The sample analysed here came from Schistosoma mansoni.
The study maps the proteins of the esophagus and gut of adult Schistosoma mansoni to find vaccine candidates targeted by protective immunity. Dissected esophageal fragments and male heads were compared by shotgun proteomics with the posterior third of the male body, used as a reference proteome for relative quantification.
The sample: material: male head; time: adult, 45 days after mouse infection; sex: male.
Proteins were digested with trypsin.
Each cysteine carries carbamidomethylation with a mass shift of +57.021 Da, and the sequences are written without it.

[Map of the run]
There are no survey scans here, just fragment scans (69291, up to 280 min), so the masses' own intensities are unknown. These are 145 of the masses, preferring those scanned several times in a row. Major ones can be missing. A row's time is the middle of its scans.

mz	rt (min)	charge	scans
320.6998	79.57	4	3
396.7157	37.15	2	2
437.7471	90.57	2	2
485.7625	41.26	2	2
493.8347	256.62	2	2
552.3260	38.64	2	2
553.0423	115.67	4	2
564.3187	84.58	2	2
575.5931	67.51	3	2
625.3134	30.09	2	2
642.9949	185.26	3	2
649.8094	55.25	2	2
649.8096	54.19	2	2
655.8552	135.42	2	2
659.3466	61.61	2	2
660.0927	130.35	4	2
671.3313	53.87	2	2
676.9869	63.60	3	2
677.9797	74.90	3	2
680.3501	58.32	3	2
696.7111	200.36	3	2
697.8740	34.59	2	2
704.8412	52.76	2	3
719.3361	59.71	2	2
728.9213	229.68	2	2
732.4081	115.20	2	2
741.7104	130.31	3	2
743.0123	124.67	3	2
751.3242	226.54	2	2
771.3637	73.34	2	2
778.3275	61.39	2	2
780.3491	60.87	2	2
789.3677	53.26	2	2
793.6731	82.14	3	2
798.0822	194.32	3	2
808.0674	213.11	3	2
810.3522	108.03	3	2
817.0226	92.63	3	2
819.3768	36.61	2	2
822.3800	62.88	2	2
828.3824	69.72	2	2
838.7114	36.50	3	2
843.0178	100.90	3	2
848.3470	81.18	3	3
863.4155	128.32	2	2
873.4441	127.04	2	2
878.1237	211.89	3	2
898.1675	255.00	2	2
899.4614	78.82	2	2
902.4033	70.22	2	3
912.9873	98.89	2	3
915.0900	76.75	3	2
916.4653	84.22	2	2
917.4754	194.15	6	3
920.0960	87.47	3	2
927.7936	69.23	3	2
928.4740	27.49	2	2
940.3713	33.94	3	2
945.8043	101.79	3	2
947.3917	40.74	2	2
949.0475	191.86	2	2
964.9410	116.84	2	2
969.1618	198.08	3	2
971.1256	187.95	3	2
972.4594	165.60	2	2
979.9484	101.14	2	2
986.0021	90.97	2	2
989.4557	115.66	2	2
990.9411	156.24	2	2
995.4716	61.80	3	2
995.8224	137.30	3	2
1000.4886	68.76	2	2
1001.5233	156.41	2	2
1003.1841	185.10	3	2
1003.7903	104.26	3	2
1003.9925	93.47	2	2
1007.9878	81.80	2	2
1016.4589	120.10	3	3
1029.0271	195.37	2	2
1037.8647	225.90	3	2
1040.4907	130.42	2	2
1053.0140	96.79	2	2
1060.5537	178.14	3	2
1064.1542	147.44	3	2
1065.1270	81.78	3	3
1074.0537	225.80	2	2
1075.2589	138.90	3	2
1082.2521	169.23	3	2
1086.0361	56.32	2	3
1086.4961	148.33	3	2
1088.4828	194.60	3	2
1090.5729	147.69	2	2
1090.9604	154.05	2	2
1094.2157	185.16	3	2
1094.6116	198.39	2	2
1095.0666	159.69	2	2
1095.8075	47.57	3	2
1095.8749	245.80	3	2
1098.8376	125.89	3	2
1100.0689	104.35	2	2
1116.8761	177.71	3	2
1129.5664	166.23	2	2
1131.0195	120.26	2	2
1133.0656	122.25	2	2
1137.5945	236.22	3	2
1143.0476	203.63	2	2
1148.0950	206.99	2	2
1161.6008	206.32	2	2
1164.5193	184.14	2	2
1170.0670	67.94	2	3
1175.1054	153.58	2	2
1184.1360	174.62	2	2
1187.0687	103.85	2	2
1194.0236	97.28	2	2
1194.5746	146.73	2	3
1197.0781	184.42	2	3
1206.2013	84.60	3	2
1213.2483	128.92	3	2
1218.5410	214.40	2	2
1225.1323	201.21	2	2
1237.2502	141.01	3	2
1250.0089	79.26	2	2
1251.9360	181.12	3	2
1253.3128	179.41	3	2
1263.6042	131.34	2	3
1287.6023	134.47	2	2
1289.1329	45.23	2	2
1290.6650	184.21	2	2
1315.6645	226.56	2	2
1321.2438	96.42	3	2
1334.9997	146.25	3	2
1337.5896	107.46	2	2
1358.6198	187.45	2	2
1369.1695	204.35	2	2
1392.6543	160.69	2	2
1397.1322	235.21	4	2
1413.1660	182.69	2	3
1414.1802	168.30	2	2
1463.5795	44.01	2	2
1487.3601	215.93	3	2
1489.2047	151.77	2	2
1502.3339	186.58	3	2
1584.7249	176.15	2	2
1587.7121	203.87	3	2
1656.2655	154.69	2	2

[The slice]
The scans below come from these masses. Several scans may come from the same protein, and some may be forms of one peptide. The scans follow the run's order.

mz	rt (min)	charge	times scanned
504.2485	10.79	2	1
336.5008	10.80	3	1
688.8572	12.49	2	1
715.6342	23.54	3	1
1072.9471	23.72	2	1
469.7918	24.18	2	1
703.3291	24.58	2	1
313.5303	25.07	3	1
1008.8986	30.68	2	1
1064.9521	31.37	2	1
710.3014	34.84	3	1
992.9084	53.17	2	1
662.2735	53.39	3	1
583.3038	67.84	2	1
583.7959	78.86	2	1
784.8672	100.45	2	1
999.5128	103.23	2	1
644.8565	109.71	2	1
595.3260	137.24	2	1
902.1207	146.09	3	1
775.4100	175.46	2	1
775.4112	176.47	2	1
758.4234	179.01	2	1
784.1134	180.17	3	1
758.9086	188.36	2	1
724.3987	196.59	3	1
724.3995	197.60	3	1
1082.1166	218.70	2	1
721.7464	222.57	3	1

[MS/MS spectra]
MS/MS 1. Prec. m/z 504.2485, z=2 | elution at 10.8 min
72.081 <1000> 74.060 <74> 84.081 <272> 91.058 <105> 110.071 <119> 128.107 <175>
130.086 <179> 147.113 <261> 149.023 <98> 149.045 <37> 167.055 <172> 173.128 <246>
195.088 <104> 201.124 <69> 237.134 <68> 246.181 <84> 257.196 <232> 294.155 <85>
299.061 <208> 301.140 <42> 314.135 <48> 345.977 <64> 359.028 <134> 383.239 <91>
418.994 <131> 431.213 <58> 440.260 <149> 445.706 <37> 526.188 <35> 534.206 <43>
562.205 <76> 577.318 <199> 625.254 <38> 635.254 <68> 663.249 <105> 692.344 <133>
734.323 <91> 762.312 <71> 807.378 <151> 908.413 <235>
Top candidate: VTDDHGHVK
ID confidence: very strong, 99%
Lower-ranked matches: none
From: Glutathione S-transferase class-mu 28 kDa isozyme (GST28, P09792)
Interpreted peaks: 147.113 = y1 +K; 246.181 = y2 +V; 383.239 = y3 +H; 440.260 = y4 +G; 577.318 = y5 +H; 692.344 = y6 +D; 807.378 = y7 +D; 908.413 = y8 +T; 201.124 = b2 +VT; 625.254 = b6; 762.312 = b7 +H; 130.086 = y1-NH3; 445.706 = y8-H2O^2+; 173.128 = a2; 734.323 = a7; 195.088 = internal HG; 237.134 = internal HV; 294.155 = internal GHV; 431.213 = internal HGHV; 72.081 = immonium V; 74.060 = immonium T; 84.081 = immonium K-NH3; 110.071 = immonium H

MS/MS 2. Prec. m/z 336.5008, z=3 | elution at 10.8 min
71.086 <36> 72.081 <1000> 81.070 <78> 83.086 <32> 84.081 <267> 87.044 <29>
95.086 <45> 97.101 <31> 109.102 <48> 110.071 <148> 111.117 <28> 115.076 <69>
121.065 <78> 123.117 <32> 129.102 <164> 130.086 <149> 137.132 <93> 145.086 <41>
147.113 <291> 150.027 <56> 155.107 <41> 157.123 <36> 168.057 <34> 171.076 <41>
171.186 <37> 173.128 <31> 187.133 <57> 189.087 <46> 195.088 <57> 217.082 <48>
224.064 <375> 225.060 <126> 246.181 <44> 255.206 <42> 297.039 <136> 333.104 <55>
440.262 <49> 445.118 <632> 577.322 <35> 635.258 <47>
Same neutral mass as scan 1, at another charge and at about the same time. Recurring here: scan 1's y1, y2, y4 and y5.
Top candidate: VTDDHGHVK
ID confidence: very strong, 99%
Lower-ranked matches: none
From: Glutathione S-transferase class-mu 28 kDa isozyme (GST28, P09792)
Interpreted peaks: 147.113 = y1 +K; 246.181 = y2 +V; 440.262 = y4 +GH; 577.322 = y5 +H; 129.102 = y1-H2O; 130.086 = y1-NH3; 173.128 = a2; 72.081 = immonium V; 84.081 = immonium K-NH3; 110.071 = immonium H

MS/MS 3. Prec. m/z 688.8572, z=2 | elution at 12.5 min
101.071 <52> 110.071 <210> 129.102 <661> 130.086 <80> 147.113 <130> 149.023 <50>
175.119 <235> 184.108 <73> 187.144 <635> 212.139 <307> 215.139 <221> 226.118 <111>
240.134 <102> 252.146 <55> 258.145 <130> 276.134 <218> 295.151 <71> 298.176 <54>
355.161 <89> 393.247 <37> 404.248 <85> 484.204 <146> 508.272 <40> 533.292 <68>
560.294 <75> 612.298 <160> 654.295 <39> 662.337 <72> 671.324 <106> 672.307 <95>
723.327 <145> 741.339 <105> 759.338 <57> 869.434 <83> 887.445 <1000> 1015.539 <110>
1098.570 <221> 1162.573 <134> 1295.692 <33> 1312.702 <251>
Top candidate: TLM[Oxidation]KPQEEKEK
ID confidence: very strong, 99%
Lower-ranked matches: none
From: Glutathione S-transferase class-mu 28 kDa isozyme (GST28, P09792)
Interpreted peaks: 147.113 = y1 +K; 404.248 = y3 +KE; 533.292 = y4 +E; 662.337 = y5 +E; 887.445 = y7 +PQ; 1015.539 = y8 +K; 508.272 = y8^2+; 1162.573 = y9 +M[Oxidation]; 215.139 = b2 +TL; 129.102 = y1-H2O; 130.086 = y1-NH3; 258.145 = y2-H2O; 869.434 = y7-H2O; 1098.570 = y9-CH4SO; 298.176 = b3-CH4SO; 187.144 = a2; 226.118 = internal PQ; 355.161 = internal PQE; 484.204 = internal PQEE; 612.298 = internal PQEEK; 741.339 = internal PQEEKE; 101.071 = immonium Q

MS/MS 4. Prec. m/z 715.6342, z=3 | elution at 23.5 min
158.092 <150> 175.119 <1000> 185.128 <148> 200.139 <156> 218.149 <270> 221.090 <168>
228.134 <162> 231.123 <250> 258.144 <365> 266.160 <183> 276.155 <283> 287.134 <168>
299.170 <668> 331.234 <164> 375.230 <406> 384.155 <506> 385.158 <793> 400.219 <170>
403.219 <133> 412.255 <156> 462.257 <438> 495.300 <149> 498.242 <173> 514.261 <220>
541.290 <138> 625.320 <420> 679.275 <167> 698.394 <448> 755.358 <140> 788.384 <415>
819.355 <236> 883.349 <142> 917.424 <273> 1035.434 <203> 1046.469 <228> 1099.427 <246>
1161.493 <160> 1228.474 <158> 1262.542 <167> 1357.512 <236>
Top candidate: KHHM[Oxidation]M[Oxidation]GETDEEYYSVEK
ID confidence: very strong, 99%
Lower-ranked matches: none
From: Glutathione S-transferase class-mu 28 kDa isozyme (GST28, P09792)
Interpreted peaks: 276.155 = y2 +EK; 462.257 = y4 +SV; 625.320 = y5 +Y; 788.384 = y6 +Y; 917.424 = y7 +E; 1046.469 = y8 +E; 1161.493 = y9 +D; 1262.542 = y10 +T; 266.160 = b2 +KH; 403.219 = b3 +H; 883.349 = b7; 1099.427 = b9 +TD; 1228.474 = b10 +E; 1357.512 = b11 +E; 258.144 = y2-H2O; 679.275 = b5-H2O; 819.355 = b7-CH4SO; 1035.434 = b9-CH4SO

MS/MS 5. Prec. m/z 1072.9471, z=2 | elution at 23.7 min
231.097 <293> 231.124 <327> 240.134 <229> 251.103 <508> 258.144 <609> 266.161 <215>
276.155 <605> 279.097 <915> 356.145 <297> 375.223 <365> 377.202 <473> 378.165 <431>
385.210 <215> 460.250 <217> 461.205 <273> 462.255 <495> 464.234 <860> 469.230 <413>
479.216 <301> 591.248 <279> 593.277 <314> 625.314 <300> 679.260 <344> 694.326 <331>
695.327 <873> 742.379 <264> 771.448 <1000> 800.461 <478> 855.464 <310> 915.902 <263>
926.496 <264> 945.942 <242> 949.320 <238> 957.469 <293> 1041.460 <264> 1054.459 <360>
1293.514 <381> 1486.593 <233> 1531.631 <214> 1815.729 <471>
The same neutral mass as scan 4, in a different charge state and at about the same time. Recurring here: that scan's b2, y2, y4 and y5.
Top candidate: KHHM[Oxidation]M[Oxidation]GETDEEYYSVEK
ID confidence: strong, 90%
Lower-ranked matches: none
From: Glutathione S-transferase class-mu 28 kDa isozyme (GST28, P09792)
Interpreted peaks: 276.155 = y2 +EK; 375.223 = y3 +V; 462.255 = y4 +S; 625.314 = y5 +Y; 266.161 = b2 +KH; 679.260 = b11^2+; 258.144 = y2-H2O; 1531.631 = y13-CH4SO; 1815.729 = y15-CH4SO; 385.210 = b3-H2O; 1293.514 = b11-CH4SO

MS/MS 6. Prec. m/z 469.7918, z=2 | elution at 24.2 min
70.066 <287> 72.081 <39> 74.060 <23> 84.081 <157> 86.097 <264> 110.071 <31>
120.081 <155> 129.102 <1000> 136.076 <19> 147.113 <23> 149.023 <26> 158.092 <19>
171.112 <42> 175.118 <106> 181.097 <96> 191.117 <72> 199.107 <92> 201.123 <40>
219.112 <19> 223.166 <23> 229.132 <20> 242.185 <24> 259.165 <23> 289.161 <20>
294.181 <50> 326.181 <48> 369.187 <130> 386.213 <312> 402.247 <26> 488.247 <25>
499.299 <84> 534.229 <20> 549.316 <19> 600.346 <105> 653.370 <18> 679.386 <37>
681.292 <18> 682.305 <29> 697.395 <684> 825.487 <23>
Top candidate: IKPTIPGGR
ID confidence: very strong, 99%
Lower-ranked matches: none
From: Glutathione S-transferase class-mu 28 kDa isozyme (GST28, P09792)
Interpreted peaks: 175.118 = y1 +R; 289.161 = y3 +GG; 386.213 = y4 +P; 499.299 = y5 +I; 600.346 = y6 +T; 697.395 = y7 +P; 825.487 = y8 +K; 242.185 = b2 +IK; 158.092 = y1-NH3; 369.187 = y4-NH3; 679.386 = y7-H2O; 171.112 = internal PT-CO; 181.097 = internal PT-H2O; 199.107 = internal PT; 70.066 = immonium P; 74.060 = immonium T; 84.081 = immonium K-NH3; 86.097 = immonium L/I

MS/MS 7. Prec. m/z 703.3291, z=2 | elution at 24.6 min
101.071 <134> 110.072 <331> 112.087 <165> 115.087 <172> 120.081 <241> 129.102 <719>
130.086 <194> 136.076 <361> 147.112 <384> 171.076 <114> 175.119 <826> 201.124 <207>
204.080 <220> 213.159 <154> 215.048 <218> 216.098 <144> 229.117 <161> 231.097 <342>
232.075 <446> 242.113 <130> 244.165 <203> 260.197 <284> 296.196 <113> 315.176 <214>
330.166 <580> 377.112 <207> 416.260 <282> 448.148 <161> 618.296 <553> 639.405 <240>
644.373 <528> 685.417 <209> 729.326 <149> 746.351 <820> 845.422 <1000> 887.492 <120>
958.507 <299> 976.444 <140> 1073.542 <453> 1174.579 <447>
Top candidate: ACTDIVQSQNNR
ID confidence: very strong, 99%
Lower-ranked matches: none
From: Translation initiation factor eIF2B subunit delta (A0A5K4EVN4)
Interpreted peaks: 175.119 = y1 +R; 618.296 = y5; 746.351 = y6 +Q; 845.422 = y7 +V; 958.507 = y8 +I; 1073.542 = y9 +D; 1174.579 = y10 +T; 232.075 = b2 +AC; 448.148 = b4 +TD; 729.326 = y6-NH3; 204.080 = a2; 201.124 = internal DI-CO; 213.159 = internal IV; 216.098 = internal QS; 229.117 = internal DI; 330.166 = internal TDI; 377.112 = internal CTD; 101.071 = immonium Q; 112.087 = immonium R-NH3

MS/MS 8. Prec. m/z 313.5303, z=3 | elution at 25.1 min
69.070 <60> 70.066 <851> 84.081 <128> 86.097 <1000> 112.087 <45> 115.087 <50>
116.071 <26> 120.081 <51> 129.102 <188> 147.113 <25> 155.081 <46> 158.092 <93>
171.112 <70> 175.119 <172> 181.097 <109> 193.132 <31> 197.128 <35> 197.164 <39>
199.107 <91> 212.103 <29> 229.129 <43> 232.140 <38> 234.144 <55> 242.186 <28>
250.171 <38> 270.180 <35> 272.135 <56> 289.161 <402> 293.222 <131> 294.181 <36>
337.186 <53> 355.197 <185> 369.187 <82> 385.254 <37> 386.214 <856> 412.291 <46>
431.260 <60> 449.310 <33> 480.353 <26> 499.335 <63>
Same neutral mass as scan 6, at another charge. Recurring here: scan 6's b2, y1, y3 and y4.
Top candidate: IKPTIPGGR
ID confidence: very strong, 98%
Lower-ranked matches: none
From: Glutathione S-transferase class-mu 28 kDa isozyme (GST28, P09792)
Interpreted peaks: 175.119 = y1 +R; 232.140 = y2 +G; 289.161 = y3 +G; 386.214 = y4 +P; 242.186 = b2 +IK; 158.092 = y1-NH3; 272.135 = y3-NH3; 369.187 = y4-NH3; 155.081 = internal PG; 171.112 = internal PT-CO; 181.097 = internal PT-H2O; 199.107 = internal PT; 212.103 = internal PGG; 70.066 = immonium P; 84.081 = immonium K-NH3; 86.097 = immonium L/I; 112.087 = immonium R-NH3

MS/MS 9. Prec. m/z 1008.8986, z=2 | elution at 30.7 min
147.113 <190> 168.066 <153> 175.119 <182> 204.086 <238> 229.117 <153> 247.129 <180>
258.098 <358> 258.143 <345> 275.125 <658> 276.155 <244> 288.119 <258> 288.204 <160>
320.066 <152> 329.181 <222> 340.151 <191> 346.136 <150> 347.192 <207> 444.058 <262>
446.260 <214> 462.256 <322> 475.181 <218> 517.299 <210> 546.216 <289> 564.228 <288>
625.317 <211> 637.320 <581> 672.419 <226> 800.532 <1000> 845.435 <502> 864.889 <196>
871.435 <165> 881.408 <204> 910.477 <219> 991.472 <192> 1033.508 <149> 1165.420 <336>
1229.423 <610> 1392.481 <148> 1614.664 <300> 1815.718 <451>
Relative to scan 5, the neutral mass is about 128.10 Da lighter. The peaks in common include that scan's y2, y4 and y5.
Top candidate: HHM[Oxidation]M[Oxidation]GETDEEYYSVEK
ID confidence: strong, 90%
Lower-ranked matches: none
From: Glutathione S-transferase class-mu 28 kDa isozyme (GST28, P09792)
Interpreted peaks: 147.113 = y1 +K; 276.155 = y2 +E; 462.256 = y4 +SV; 625.317 = y5 +Y; 275.125 = b2 +HH; 1229.423 = b10; 1392.481 = b11 +Y; 258.143 = y2-H2O; 1165.420 = b10-CH4SO; 247.129 = a2; 288.119 = internal GET

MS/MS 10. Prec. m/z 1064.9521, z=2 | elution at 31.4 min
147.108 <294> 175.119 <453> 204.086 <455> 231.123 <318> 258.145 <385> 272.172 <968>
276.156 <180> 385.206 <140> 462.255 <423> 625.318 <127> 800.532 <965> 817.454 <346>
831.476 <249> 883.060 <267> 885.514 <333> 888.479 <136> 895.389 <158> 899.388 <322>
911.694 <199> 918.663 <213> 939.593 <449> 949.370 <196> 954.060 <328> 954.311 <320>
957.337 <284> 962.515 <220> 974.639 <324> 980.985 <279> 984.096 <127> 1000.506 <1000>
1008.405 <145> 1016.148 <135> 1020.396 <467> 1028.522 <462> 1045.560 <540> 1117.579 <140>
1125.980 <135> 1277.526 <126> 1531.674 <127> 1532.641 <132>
Top candidate: KHHMM[Oxidation]GETDEEYYSVEK
ID confidence: very weak, 35%
Lower-ranked matches: KHHM[Oxidation]MGETDEEYYSVEK - very weak, 25%
The doubt is over which residue is modified.
From: Glutathione S-transferase class-mu 28 kDa isozyme (GST28, P09792), if the peptide is right
Interpreted peaks under the best match: 276.156 = y2 +EK; 462.255 = y4 +SV; 625.318 = y5 +Y; 258.145 = y2-H2O; 385.206 = b3-H2O; 1277.526 = b11-CH4SO

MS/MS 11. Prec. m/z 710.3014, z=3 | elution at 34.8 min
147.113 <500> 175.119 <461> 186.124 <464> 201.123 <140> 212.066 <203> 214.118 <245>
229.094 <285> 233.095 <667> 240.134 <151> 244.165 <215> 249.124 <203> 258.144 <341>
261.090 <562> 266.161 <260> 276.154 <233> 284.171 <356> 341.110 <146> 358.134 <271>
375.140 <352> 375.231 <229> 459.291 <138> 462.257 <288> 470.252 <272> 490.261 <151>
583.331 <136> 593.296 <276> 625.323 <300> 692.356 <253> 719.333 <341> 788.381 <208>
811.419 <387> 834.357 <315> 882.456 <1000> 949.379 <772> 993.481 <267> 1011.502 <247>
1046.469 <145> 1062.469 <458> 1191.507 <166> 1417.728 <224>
Top candidate: KHHM[Oxidation]MGETDEEYYSVEK
ID confidence: weak, 50%
Lower-ranked matches: KHHMM[Oxidation]GETDEEYYSVEK - weak, 40%
The doubt is over which residue is modified.
From: Glutathione S-transferase class-mu 28 kDa isozyme (GST28, P09792)
Interpreted peaks under the best match: 147.113 = y1 +K; 276.154 = y2 +E; 462.257 = y4 +SV; 625.323 = y5 +Y; 788.381 = y6 +Y; 1046.469 = y8 +EE; 266.161 = b2 +KH; 258.144 = y2-H2O

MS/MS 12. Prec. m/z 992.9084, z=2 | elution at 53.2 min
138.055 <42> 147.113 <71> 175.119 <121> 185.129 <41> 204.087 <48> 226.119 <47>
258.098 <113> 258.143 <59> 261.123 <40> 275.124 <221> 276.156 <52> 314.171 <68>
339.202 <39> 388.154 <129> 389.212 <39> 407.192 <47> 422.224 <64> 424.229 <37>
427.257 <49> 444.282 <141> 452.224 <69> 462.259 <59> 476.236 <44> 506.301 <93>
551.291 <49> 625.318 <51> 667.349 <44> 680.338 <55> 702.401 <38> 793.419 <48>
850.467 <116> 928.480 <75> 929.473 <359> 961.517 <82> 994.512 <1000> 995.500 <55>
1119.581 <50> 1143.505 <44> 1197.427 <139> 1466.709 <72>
Relative to scan 9, this peptide measures about 31.98 Da lighter. The peaks in common include that scan's b2, y1, y2, y4 and y5. Moved by the same mass: scan 9's b10 to 1197.427.
Top candidate: HHMMGETDEEYYSVEK
ID confidence: strong, 90%
Lower-ranked matches: none
From: Glutathione S-transferase class-mu 28 kDa isozyme (GST28, P09792)
Interpreted peaks: 147.113 = y1 +K; 276.156 = y2 +E; 462.259 = y4 +SV; 625.318 = y5 +Y; 275.124 = b2 +HH; 1197.427 = b10; 258.143 = y2-H2O; 388.154 = b3-H2O

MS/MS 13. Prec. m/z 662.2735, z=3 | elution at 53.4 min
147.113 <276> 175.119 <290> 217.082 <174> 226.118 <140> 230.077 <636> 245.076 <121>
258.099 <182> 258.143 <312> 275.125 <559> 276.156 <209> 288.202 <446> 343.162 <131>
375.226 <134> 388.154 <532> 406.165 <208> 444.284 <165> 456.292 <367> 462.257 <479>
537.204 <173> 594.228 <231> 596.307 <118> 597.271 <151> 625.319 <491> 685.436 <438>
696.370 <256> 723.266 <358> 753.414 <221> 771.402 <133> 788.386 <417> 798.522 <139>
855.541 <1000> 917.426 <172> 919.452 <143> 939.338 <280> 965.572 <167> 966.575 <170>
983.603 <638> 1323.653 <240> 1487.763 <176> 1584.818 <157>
Same neutral mass as scan 12, at another charge and at about the same time. Shared peaks include that scan's b2, y1, y2, y4 and y5.
Top candidate: HHMMGETDEEYYSVEK
ID confidence: very strong, 99%
Lower-ranked matches: none
From: Glutathione S-transferase class-mu 28 kDa isozyme (GST28, P09792)
Interpreted peaks: 147.113 = y1 +K; 276.156 = y2 +E; 375.226 = y3 +V; 462.257 = y4 +S; 625.319 = y5 +Y; 788.386 = y6 +Y; 917.426 = y7 +E; 275.125 = b2 +HH; 406.165 = b3 +M; 537.204 = b4 +M; 594.228 = b5 +G; 723.266 = b6 +E; 939.338 = b8 +TD; 258.143 = y2-H2O; 388.154 = b3-H2O; 217.082 = internal TD; 245.076 = internal DE

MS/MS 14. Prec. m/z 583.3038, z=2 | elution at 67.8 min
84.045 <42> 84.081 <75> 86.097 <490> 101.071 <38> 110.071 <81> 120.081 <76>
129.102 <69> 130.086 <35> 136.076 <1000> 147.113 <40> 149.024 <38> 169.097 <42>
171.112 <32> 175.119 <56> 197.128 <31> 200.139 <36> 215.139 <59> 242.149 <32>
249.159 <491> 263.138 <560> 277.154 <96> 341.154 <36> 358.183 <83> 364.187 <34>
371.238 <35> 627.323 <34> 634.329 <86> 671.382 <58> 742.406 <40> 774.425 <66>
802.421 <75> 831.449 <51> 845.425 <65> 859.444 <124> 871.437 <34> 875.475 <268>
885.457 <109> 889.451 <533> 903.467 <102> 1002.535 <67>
Top candidate: YLSNRPATPF
ID confidence: very strong, 99%
Lower-ranked matches: none
From: Glutathione S-transferase class-mu 28 kDa isozyme (GST28, P09792)
Interpreted peaks: 263.138 = y2 +PF; 889.451 = y8; 1002.535 = y9 +L; 277.154 = b2 +YL; 364.187 = b3 +S; 634.329 = b5 +NR; 802.421 = b7 +PA; 903.467 = b8 +T; 871.437 = y8-H2O; 885.457 = b8-H2O; 249.159 = a2; 774.425 = a7; 875.475 = a8; 169.097 = internal PA; 358.183 = internal SNR; 86.097 = immonium L/I; 120.081 = immonium F; 136.076 = immonium Y

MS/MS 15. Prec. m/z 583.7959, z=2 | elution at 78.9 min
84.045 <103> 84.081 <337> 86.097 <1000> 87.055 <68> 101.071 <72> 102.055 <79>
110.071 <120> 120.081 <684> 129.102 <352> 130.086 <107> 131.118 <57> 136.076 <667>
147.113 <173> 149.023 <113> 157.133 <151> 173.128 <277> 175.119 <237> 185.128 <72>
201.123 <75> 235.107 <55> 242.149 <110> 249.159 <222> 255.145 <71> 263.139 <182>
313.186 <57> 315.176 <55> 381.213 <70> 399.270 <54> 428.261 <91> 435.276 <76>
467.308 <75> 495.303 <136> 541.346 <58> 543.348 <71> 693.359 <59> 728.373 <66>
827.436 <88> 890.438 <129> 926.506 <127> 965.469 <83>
Top candidate: unidentified

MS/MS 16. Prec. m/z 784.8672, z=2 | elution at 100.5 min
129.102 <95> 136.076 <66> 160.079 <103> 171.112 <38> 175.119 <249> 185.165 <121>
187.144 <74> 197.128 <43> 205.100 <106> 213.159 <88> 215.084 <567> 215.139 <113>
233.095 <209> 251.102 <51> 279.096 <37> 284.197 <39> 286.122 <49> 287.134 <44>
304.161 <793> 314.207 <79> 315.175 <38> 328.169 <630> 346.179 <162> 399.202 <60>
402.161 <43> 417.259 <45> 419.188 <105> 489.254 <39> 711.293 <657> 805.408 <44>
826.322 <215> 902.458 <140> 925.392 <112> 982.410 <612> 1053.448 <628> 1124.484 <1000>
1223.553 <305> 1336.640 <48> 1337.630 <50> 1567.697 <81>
Top candidate: MTLVAAGVDYEDER
ID confidence: very strong, 99%
Lower-ranked matches: none
From: Glutathione S-transferase class-mu 28 kDa isozyme (GST28, P09792)
Interpreted peaks: 175.119 = y1 +R; 304.161 = y2 +E; 419.188 = y3 +D; 711.293 = y5 +YE; 826.322 = y6 +D; 925.392 = y7 +V; 982.410 = y8 +G; 1053.448 = y9 +A; 1124.484 = y10 +A; 1223.553 = y11 +V; 1336.640 = y12 +L; 233.095 = b2 +MT; 346.179 = b3 +L; 287.134 = y2-NH3; 402.161 = y3-NH3; 215.084 = b2-H2O; 328.169 = b3-H2O; 205.100 = a2; 171.112 = internal VA; 185.165 = internal LV-CO; 187.144 = internal TL-CO; 197.128 = internal TL-H2O; 213.159 = internal LV; 215.139 = internal TL; 251.102 = internal DY-CO; 279.096 = internal DY; 284.197 = internal LVA; 314.207 = internal TLV; 136.076 = immonium Y

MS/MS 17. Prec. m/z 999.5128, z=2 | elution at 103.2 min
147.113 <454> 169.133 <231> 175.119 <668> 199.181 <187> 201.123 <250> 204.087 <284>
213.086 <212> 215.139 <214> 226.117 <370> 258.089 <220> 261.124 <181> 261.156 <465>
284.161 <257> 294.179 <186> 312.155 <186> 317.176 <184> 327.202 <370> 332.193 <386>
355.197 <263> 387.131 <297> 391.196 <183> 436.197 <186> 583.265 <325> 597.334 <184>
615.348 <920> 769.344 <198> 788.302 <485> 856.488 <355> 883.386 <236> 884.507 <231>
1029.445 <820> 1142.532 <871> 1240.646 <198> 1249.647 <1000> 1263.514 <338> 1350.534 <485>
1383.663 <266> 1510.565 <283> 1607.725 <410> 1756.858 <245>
Top candidate: AGIPCEYTHIGALPSVANK
ID confidence: strong, 90%
Lower-ranked matches: none
From: Translation initiation factor eIF2B subunit delta (A0A5K4EVN4)
Interpreted peaks: 147.113 = y1 +K; 261.156 = y2 +N; 332.193 = y3 +A; 615.348 = y6 +PSV; 856.488 = y9 +GAL; 1756.858 = y16; 1029.445 = b9; 1142.532 = b10 +I; 1383.663 = b13 +GAL; 597.334 = y6-H2O; 284.161 = internal PSV; 355.197 = internal PSVA; 387.131 = internal PCE; 788.302 = internal PCEYTH

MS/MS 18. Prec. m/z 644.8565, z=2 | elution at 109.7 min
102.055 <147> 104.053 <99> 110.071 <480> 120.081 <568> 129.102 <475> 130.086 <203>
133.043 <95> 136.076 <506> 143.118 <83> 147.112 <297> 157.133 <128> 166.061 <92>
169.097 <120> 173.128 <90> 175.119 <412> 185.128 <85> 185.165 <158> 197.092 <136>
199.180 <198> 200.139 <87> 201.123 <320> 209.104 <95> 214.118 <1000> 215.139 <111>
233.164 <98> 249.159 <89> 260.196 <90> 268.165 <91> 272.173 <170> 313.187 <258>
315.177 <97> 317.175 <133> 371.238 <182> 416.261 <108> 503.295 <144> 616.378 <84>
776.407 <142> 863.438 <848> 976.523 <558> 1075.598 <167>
Top candidate: VNVISCLGLGTR
ID confidence: very strong, 99%
Lower-ranked matches: none
From: Translation initiation factor eIF2B subunit delta (A0A5K4EVN4)
Interpreted peaks: 175.119 = y1 +R; 503.295 = y5; 616.378 = y6 +L; 776.407 = y7 +C; 863.438 = y8 +S; 976.523 = y9 +I; 1075.598 = y10 +V; 214.118 = b2 +VN; 313.187 = b3 +V; 315.177 = y3-H2O; 197.092 = b2-NH3; 173.128 = internal IS-CO; 201.123 = internal IS; 133.043 = immonium C(cam)

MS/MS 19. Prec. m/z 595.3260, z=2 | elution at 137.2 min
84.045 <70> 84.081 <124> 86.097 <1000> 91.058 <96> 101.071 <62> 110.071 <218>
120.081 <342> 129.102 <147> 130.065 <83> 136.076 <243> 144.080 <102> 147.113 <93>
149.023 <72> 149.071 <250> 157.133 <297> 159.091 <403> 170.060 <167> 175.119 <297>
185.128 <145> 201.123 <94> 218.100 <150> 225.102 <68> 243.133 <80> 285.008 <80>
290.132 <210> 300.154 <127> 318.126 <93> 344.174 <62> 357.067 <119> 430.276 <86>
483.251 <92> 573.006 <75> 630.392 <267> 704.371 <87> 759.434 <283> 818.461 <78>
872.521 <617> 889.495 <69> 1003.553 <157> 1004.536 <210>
Top candidate: WMLESLAIAR
ID confidence: very strong, 99%
Lower-ranked matches: none
From: Glutathione S-transferase class-mu 28 kDa isozyme (GST28, P09792)
Interpreted peaks: 175.119 = y1 +R; 430.276 = y4 +AIA; 630.392 = y6 +SL; 759.434 = y7 +E; 872.521 = y8 +L; 1003.553 = y9 +M; 318.126 = b2 +WM; 290.132 = a2; 157.133 = internal LA-CO; 185.128 = internal LA; 201.123 = internal SL; 243.133 = internal LE; 84.045 = immonium E-H2O; 86.097 = immonium L/I; 159.091 = immonium W

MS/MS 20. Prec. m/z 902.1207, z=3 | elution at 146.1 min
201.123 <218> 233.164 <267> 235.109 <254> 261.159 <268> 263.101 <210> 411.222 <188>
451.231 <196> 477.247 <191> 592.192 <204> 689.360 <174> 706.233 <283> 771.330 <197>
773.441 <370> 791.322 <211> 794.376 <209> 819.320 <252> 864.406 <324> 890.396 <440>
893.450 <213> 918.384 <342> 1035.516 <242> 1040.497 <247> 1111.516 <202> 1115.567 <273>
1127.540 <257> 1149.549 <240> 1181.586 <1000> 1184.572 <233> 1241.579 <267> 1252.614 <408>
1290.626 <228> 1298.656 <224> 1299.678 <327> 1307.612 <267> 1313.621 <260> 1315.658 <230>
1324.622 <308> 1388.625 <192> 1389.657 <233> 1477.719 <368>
Top candidate: MGTAQVANIAASISHAPTIVCAETYK
ID confidence: weak, 60%
Lower-ranked matches: none
From: Translation initiation factor eIF2B subunit delta (A0A5K4EVN4), if the peptide is right
Interpreted peaks: 411.222 = y3 +TYK; 771.330 = y6 +CAE; 1181.586 = y10; 1252.614 = y11 +A; 1389.657 = y12 +H; 1315.658 = b14; 1298.656 = b14-NH3

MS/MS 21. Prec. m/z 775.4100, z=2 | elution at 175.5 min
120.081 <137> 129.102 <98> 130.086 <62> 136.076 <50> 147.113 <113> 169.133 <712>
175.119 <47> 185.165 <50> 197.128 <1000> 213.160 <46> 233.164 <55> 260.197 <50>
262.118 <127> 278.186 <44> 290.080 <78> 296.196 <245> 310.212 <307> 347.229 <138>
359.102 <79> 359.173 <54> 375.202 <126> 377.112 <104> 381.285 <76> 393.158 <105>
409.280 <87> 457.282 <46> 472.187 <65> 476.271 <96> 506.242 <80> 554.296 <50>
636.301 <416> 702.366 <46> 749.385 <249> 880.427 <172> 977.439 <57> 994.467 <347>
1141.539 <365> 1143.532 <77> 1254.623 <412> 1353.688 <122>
Top candidate: VPVLFNMICESLK
ID confidence: very strong, 99%
Lower-ranked matches: none
From: a variant or close relative of Glutathione S-transferase class-mu 28 kDa isozyme (GST28, P09792)
Interpreted peaks: 147.113 = y1 +K; 260.197 = y2 +L; 347.229 = y3 +S; 476.271 = y4 +E; 636.301 = y5 +C; 749.385 = y6 +I; 880.427 = y7 +M; 994.467 = y8 +N; 1141.539 = y9 +F; 1254.623 = y10 +L; 1353.688 = y11 +V; 197.128 = b2 +VP; 296.196 = b3 +V; 409.280 = b4 +L; 129.102 = y1-H2O; 130.086 = y1-NH3; 977.439 = y8-NH3; 278.186 = b3-H2O; 169.133 = a2; 381.285 = a4; 185.165 = internal VL-CO; 213.160 = internal VL; 262.118 = internal FN; 290.080 = internal CE; 310.212 = internal PVL; 359.102 = internal CES-H2O; 359.173 = internal NMI; 375.202 = internal LFN; 377.112 = internal CES; 393.158 = internal FNM; 457.282 = internal PVLF; 506.242 = internal LFNM; 702.366 = internal PVLFNM; 120.081 = immonium F

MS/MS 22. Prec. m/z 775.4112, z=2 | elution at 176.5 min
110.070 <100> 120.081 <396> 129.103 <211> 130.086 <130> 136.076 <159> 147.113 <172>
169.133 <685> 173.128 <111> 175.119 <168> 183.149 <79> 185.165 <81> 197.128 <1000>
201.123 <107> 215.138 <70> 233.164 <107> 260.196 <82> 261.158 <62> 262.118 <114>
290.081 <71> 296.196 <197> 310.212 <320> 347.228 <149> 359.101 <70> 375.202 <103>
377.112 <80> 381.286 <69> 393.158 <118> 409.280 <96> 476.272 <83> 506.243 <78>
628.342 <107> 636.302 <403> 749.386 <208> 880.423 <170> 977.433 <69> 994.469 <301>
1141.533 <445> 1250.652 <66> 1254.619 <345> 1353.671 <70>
Same precursor as scan 21. The peaks in common include scan 21's y3, y4, y5, y6, y7, y8, y9 and y10.
Top candidate: VPVLFNMICESLK
ID confidence: very strong, 99%
Lower-ranked matches: none
From: a variant or close relative of Glutathione S-transferase class-mu 28 kDa isozyme (GST28, P09792)
Interpreted peaks: 147.113 = y1 +K; 260.196 = y2 +L; 347.228 = y3 +S; 476.272 = y4 +E; 636.302 = y5 +C; 749.386 = y6 +I; 880.423 = y7 +M; 994.469 = y8 +N; 1141.533 = y9 +F; 1254.619 = y10 +L; 197.128 = b2 +VP; 296.196 = b3 +V; 409.280 = b4 +L; 129.103 = y1-H2O; 130.086 = y1-NH3; 977.433 = y8-NH3; 169.133 = a2; 381.286 = a4; 173.128 = internal SL-CO; 201.123 = internal SL; 233.164 = internal LF-CO; 261.158 = internal LF; 262.118 = internal FN; 290.081 = internal CE; 310.212 = internal PVL; 359.101 = internal CES-H2O; 375.202 = internal LFN; 377.112 = internal CES; 393.158 = internal FNM; 506.243 = internal LFNM; 120.081 = immonium F

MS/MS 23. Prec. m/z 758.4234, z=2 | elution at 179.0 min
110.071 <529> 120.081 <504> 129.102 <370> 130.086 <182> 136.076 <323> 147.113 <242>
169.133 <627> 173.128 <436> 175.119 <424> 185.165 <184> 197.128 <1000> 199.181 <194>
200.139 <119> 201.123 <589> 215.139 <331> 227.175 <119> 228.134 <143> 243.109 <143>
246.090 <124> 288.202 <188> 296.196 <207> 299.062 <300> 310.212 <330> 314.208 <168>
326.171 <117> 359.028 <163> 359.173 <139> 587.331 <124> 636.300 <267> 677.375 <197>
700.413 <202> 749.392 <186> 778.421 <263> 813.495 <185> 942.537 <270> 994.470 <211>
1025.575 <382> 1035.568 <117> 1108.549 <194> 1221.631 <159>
Top candidate: VPVLLNMICESLK
ID confidence: strong, 90%
Lower-ranked matches: none
From: Glutathione S-transferase class-mu 28 kDa isozyme (GST28, P09792)
Interpreted peaks: 147.113 = y1 +K; 636.300 = y5; 749.392 = y6 +I; 994.470 = y8 +NM; 197.128 = b2 +VP; 296.196 = b3 +V; 129.102 = y1-H2O; 130.086 = y1-NH3; 169.133 = a2; 310.212 = internal PVL; 359.173 = internal LNM

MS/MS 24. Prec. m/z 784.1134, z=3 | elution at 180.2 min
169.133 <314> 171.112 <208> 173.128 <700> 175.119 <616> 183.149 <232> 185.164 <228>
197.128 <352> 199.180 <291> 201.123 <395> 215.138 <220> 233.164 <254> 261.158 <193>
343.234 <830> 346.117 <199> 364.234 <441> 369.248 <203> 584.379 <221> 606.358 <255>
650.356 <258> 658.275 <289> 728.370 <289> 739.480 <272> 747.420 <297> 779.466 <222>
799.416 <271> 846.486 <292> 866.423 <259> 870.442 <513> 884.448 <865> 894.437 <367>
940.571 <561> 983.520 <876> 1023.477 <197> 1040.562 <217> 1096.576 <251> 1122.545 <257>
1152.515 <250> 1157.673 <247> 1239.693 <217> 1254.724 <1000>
Top candidate: LLHLEYDVLPPTLVTAVVTEK
ID confidence: strong, 90%
Lower-ranked matches: none
From: Translation initiation factor eIF2B subunit delta (A0A5K4EVN4)
Interpreted peaks: 747.420 = y7; 846.486 = y8 +V; 1157.673 = y11 +PTL; 1254.724 = y12 +P; 364.234 = b3 +LLH; 606.358 = b5 +LE; 884.448 = b7 +YD; 983.520 = b8 +V; 199.180 = a2

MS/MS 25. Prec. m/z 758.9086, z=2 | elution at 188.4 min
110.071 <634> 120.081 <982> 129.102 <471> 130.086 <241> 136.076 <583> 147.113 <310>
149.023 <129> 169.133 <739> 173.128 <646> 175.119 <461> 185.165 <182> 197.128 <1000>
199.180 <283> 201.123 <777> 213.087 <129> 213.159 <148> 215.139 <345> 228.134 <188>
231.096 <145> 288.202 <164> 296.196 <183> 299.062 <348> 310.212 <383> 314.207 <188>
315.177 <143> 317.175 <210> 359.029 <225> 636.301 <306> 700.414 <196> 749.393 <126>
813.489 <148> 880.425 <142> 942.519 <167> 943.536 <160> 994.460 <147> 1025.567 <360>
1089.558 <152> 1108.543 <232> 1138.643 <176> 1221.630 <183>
Against scan 23, the neutral mass is about 0.97 Da heavier. The peaks in common include scan 23's b2, b3, y1, y5 and y6.
Top candidate: VPVLLN[Deamidated]MICESLK
ID confidence: moderate, 75%
Lower-ranked matches: none
From: Glutathione S-transferase class-mu 28 kDa isozyme (GST28, P09792), if the peptide is right
Interpreted peaks: 147.113 = y1 +K; 636.301 = y5; 749.393 = y6 +I; 880.425 = y7 +M; 1108.543 = y9 +LN[Deamidated]; 1221.630 = y10 +L; 197.128 = b2 +VP; 296.196 = b3 +V; 129.102 = y1-H2O; 130.086 = y1-NH3; 169.133 = a2; 310.212 = internal PVL

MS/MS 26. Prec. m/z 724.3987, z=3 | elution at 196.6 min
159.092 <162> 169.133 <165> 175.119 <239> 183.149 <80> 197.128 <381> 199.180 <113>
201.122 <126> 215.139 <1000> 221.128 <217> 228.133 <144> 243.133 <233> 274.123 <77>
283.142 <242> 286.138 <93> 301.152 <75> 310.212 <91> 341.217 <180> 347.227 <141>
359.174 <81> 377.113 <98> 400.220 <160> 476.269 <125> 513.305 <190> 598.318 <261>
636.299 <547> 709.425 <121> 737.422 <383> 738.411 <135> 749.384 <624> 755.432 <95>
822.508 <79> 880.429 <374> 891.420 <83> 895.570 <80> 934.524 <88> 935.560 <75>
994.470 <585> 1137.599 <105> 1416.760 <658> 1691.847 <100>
Relative to scan 23, this peptide measures about 655.34 Da heavier. Shared peaks include that scan's y5, y6 and y8.
Top candidate: EILN[Deamidated]GKVPVLLNMICESLK
ID confidence: strong, 90%
Lower-ranked matches: none
From: Glutathione S-transferase class-mu 28 kDa isozyme (GST28, P09792)
Interpreted peaks: 347.227 = y3 +SLK; 476.269 = y4 +E; 636.299 = y5 +C; 749.384 = y6 +I; 880.429 = y7 +M; 994.470 = y8 +N; 1416.760 = y12; 243.133 = b2 +EI; 755.432 = b7; 737.422 = b7-H2O; 738.411 = b7-NH3; 934.524 = b9-NH3; 215.139 = a2; 169.133 = internal VP-CO; 197.128 = internal VP; 201.122 = internal SL; 228.133 = internal LN; 274.123 = internal IC; 286.138 = internal LN[Deamidated]G; 301.152 = internal N[Deamidated]GK; 310.212 = internal PVL; 341.217 = internal LLN; 359.174 = internal LNM; 377.113 = internal CES; 400.220 = internal N[Deamidated]GKV

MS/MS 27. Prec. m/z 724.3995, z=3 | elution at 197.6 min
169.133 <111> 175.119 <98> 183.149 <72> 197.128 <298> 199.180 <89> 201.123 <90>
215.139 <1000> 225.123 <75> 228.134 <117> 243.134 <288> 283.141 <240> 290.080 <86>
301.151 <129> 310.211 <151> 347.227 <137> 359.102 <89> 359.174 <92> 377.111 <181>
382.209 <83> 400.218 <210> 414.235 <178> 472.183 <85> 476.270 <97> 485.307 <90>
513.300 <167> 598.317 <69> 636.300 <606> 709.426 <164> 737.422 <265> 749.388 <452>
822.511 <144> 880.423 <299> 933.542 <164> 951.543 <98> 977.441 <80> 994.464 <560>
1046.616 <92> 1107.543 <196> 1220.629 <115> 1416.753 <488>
Same precursor as scan 26. Recurring here: that scan's b2, y3, y4, y5, y6, y7, y8 and y12.
Top candidate: EILN[Deamidated]GKVPVLLNMICESLK
ID confidence: strong, 90%
Lower-ranked matches: none
From: Glutathione S-transferase class-mu 28 kDa isozyme (GST28, P09792)
Interpreted peaks: 347.227 = y3 +SLK; 476.270 = y4 +E; 636.300 = y5 +C; 749.388 = y6 +I; 880.423 = y7 +M; 994.464 = y8 +N; 1107.543 = y9 +L; 1220.629 = y10 +L; 1416.753 = y12 +PV; 243.134 = b2 +EI; 951.543 = b9; 977.441 = y8-NH3; 225.123 = b2-H2O; 737.422 = b7-H2O; 933.542 = b9-H2O; 1046.616 = b10-H2O; 215.139 = a2; 169.133 = internal VP-CO; 197.128 = internal VP; 201.123 = internal SL; 228.134 = internal LN; 290.080 = internal CE; 301.151 = internal N[Deamidated]GK; 310.211 = internal PVL; 359.102 = internal CES-H2O; 359.174 = internal LNM; 377.111 = internal CES; 400.218 = internal N[Deamidated]GKV; 414.235 = internal LN[Deamidated]GK

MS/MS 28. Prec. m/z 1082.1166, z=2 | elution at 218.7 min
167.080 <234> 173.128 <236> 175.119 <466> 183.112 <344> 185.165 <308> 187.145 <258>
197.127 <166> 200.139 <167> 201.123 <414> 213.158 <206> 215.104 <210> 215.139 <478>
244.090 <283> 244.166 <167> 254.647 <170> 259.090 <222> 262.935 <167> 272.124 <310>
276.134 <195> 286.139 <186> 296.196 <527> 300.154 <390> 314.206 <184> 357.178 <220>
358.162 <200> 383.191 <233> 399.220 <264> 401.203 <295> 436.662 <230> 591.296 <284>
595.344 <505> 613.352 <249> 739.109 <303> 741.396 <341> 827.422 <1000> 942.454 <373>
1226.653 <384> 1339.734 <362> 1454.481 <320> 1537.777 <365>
Top candidate: VTLADLVLIAVIDHVTDLDK
ID confidence: strong, 90%
Lower-ranked matches: none
From: Glutathione S-transferase class-mu 28 kDa isozyme (GST28, P09792)
Interpreted peaks: 591.296 = y5; 827.422 = y7 +HV; 942.454 = y8 +D; 201.123 = b2 +VT; 314.206 = b3 +L; 613.352 = b6 +ADL; 183.112 = b2-H2O; 296.196 = b3-H2O; 595.344 = b6-H2O; 173.128 = a2; 300.154 = internal LAD; 399.220 = internal ADLV; 401.203 = internal TLAD

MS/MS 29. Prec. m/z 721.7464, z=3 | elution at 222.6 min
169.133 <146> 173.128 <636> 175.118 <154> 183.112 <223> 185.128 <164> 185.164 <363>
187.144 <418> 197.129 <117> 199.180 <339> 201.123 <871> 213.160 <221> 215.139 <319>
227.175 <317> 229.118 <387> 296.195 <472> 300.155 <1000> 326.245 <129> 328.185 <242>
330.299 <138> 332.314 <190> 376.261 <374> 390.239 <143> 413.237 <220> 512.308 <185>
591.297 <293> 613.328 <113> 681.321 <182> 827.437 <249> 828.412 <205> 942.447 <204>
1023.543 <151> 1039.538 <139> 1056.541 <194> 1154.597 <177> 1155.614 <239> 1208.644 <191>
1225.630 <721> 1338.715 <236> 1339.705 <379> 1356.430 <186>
Same neutral mass as scan 28, at another charge, but 4 min later. Recurring here: scan 28's b2, y5, y7 and y8.
Top candidate: VTLADLVLIAVIDHVTDLDK
ID confidence: strong, 90%
Lower-ranked matches: none
From: Glutathione S-transferase class-mu 28 kDa isozyme (GST28, P09792)
Interpreted peaks: 591.297 = y5; 827.437 = y7 +HV; 942.447 = y8 +D; 1154.597 = y10 +VI; 1225.630 = y11 +A; 613.328 = y11^2+; 1338.715 = y12 +I; 201.123 = b2 +VT; 183.112 = b2-H2O; 296.195 = b3-H2O; 173.128 = a2; 300.155 = internal LAD; 326.245 = internal LVL; 328.185 = internal DLV; 413.237 = internal LADL

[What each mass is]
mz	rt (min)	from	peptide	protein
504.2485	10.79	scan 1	VTDDHGHVK	GST28
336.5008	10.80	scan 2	VTDDHGHVK	GST28
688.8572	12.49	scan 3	TLM[Oxidation]KPQEEKEK	GST28
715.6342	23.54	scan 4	KHHM[Oxidation]M[Oxidation]GETDEEYYSVEK	GST28
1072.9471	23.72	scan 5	KHHM[Oxidation]M[Oxidation]GETDEEYYSVEK	GST28
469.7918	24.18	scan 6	IKPTIPGGR	GST28
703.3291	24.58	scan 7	ACTDIVQSQNNR	Translation initiation factor eIF2B subunit delta (A0A5K4EVN4)
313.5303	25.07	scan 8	IKPTIPGGR	GST28
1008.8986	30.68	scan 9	HHM[Oxidation]M[Oxidation]GETDEEYYSVEK	GST28
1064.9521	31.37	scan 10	KHHMM[Oxidation]GETDEEYYSVEK (only a guess)	GST28, if the peptide is right
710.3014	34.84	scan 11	KHHM[Oxidation]MGETDEEYYSVEK (site uncertain)	GST28
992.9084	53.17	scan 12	HHMMGETDEEYYSVEK	GST28
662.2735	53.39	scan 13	HHMMGETDEEYYSVEK	GST28
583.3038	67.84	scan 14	YLSNRPATPF	GST28
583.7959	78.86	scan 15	no label	-
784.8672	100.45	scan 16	MTLVAAGVDYEDER	GST28
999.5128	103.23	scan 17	AGIPCEYTHIGALPSVANK	Translation initiation factor eIF2B subunit delta (A0A5K4EVN4)
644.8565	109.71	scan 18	VNVISCLGLGTR	Translation initiation factor eIF2B subunit delta (A0A5K4EVN4)
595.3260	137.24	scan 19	WMLESLAIAR	GST28
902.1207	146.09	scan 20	MGTAQVANIAASISHAPTIVCAETYK (uncertain)	Translation initiation factor eIF2B subunit delta (A0A5K4EVN4), if the peptide is right
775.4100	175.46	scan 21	VPVLFNMICESLK	a variant or close relative of GST28
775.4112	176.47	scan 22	VPVLFNMICESLK	a variant or close relative of GST28
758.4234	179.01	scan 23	VPVLLNMICESLK	GST28
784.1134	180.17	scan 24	LLHLEYDVLPPTLVTAVVTEK	Translation initiation factor eIF2B subunit delta (A0A5K4EVN4)
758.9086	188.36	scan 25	VPVLLN[Deamidated]MICESLK (uncertain)	GST28, if the peptide is right
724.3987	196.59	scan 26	EILN[Deamidated]GKVPVLLNMICESLK	GST28
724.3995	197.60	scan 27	EILN[Deamidated]GKVPVLLNMICESLK	GST28
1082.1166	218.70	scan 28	VTLADLVLIAVIDHVTDLDK	GST28
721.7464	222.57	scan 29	VTLADLVLIAVIDHVTDLDK	GST28

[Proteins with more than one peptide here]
- Scans 1, 2, 3, 4, 5, 6, 8, 9, 11, 12, 13, 14, 16, 19, 21, 22, 23, 26, 27, 28 and 29: 12 peptides of Glutathione S-transferase class-mu 28 kDa isozyme (GST28, P09792) or of its close relatives. Scans 10 and 25 may belong here too.
- Scans 7, 17, 18 and 24: 4 peptides of Translation initiation factor eIF2B subunit delta (A0A5K4EVN4). These scans cover residues 90-101, 136-147, 374-392 and 504-524 of its 546 residues. Scan 20 may belong here too.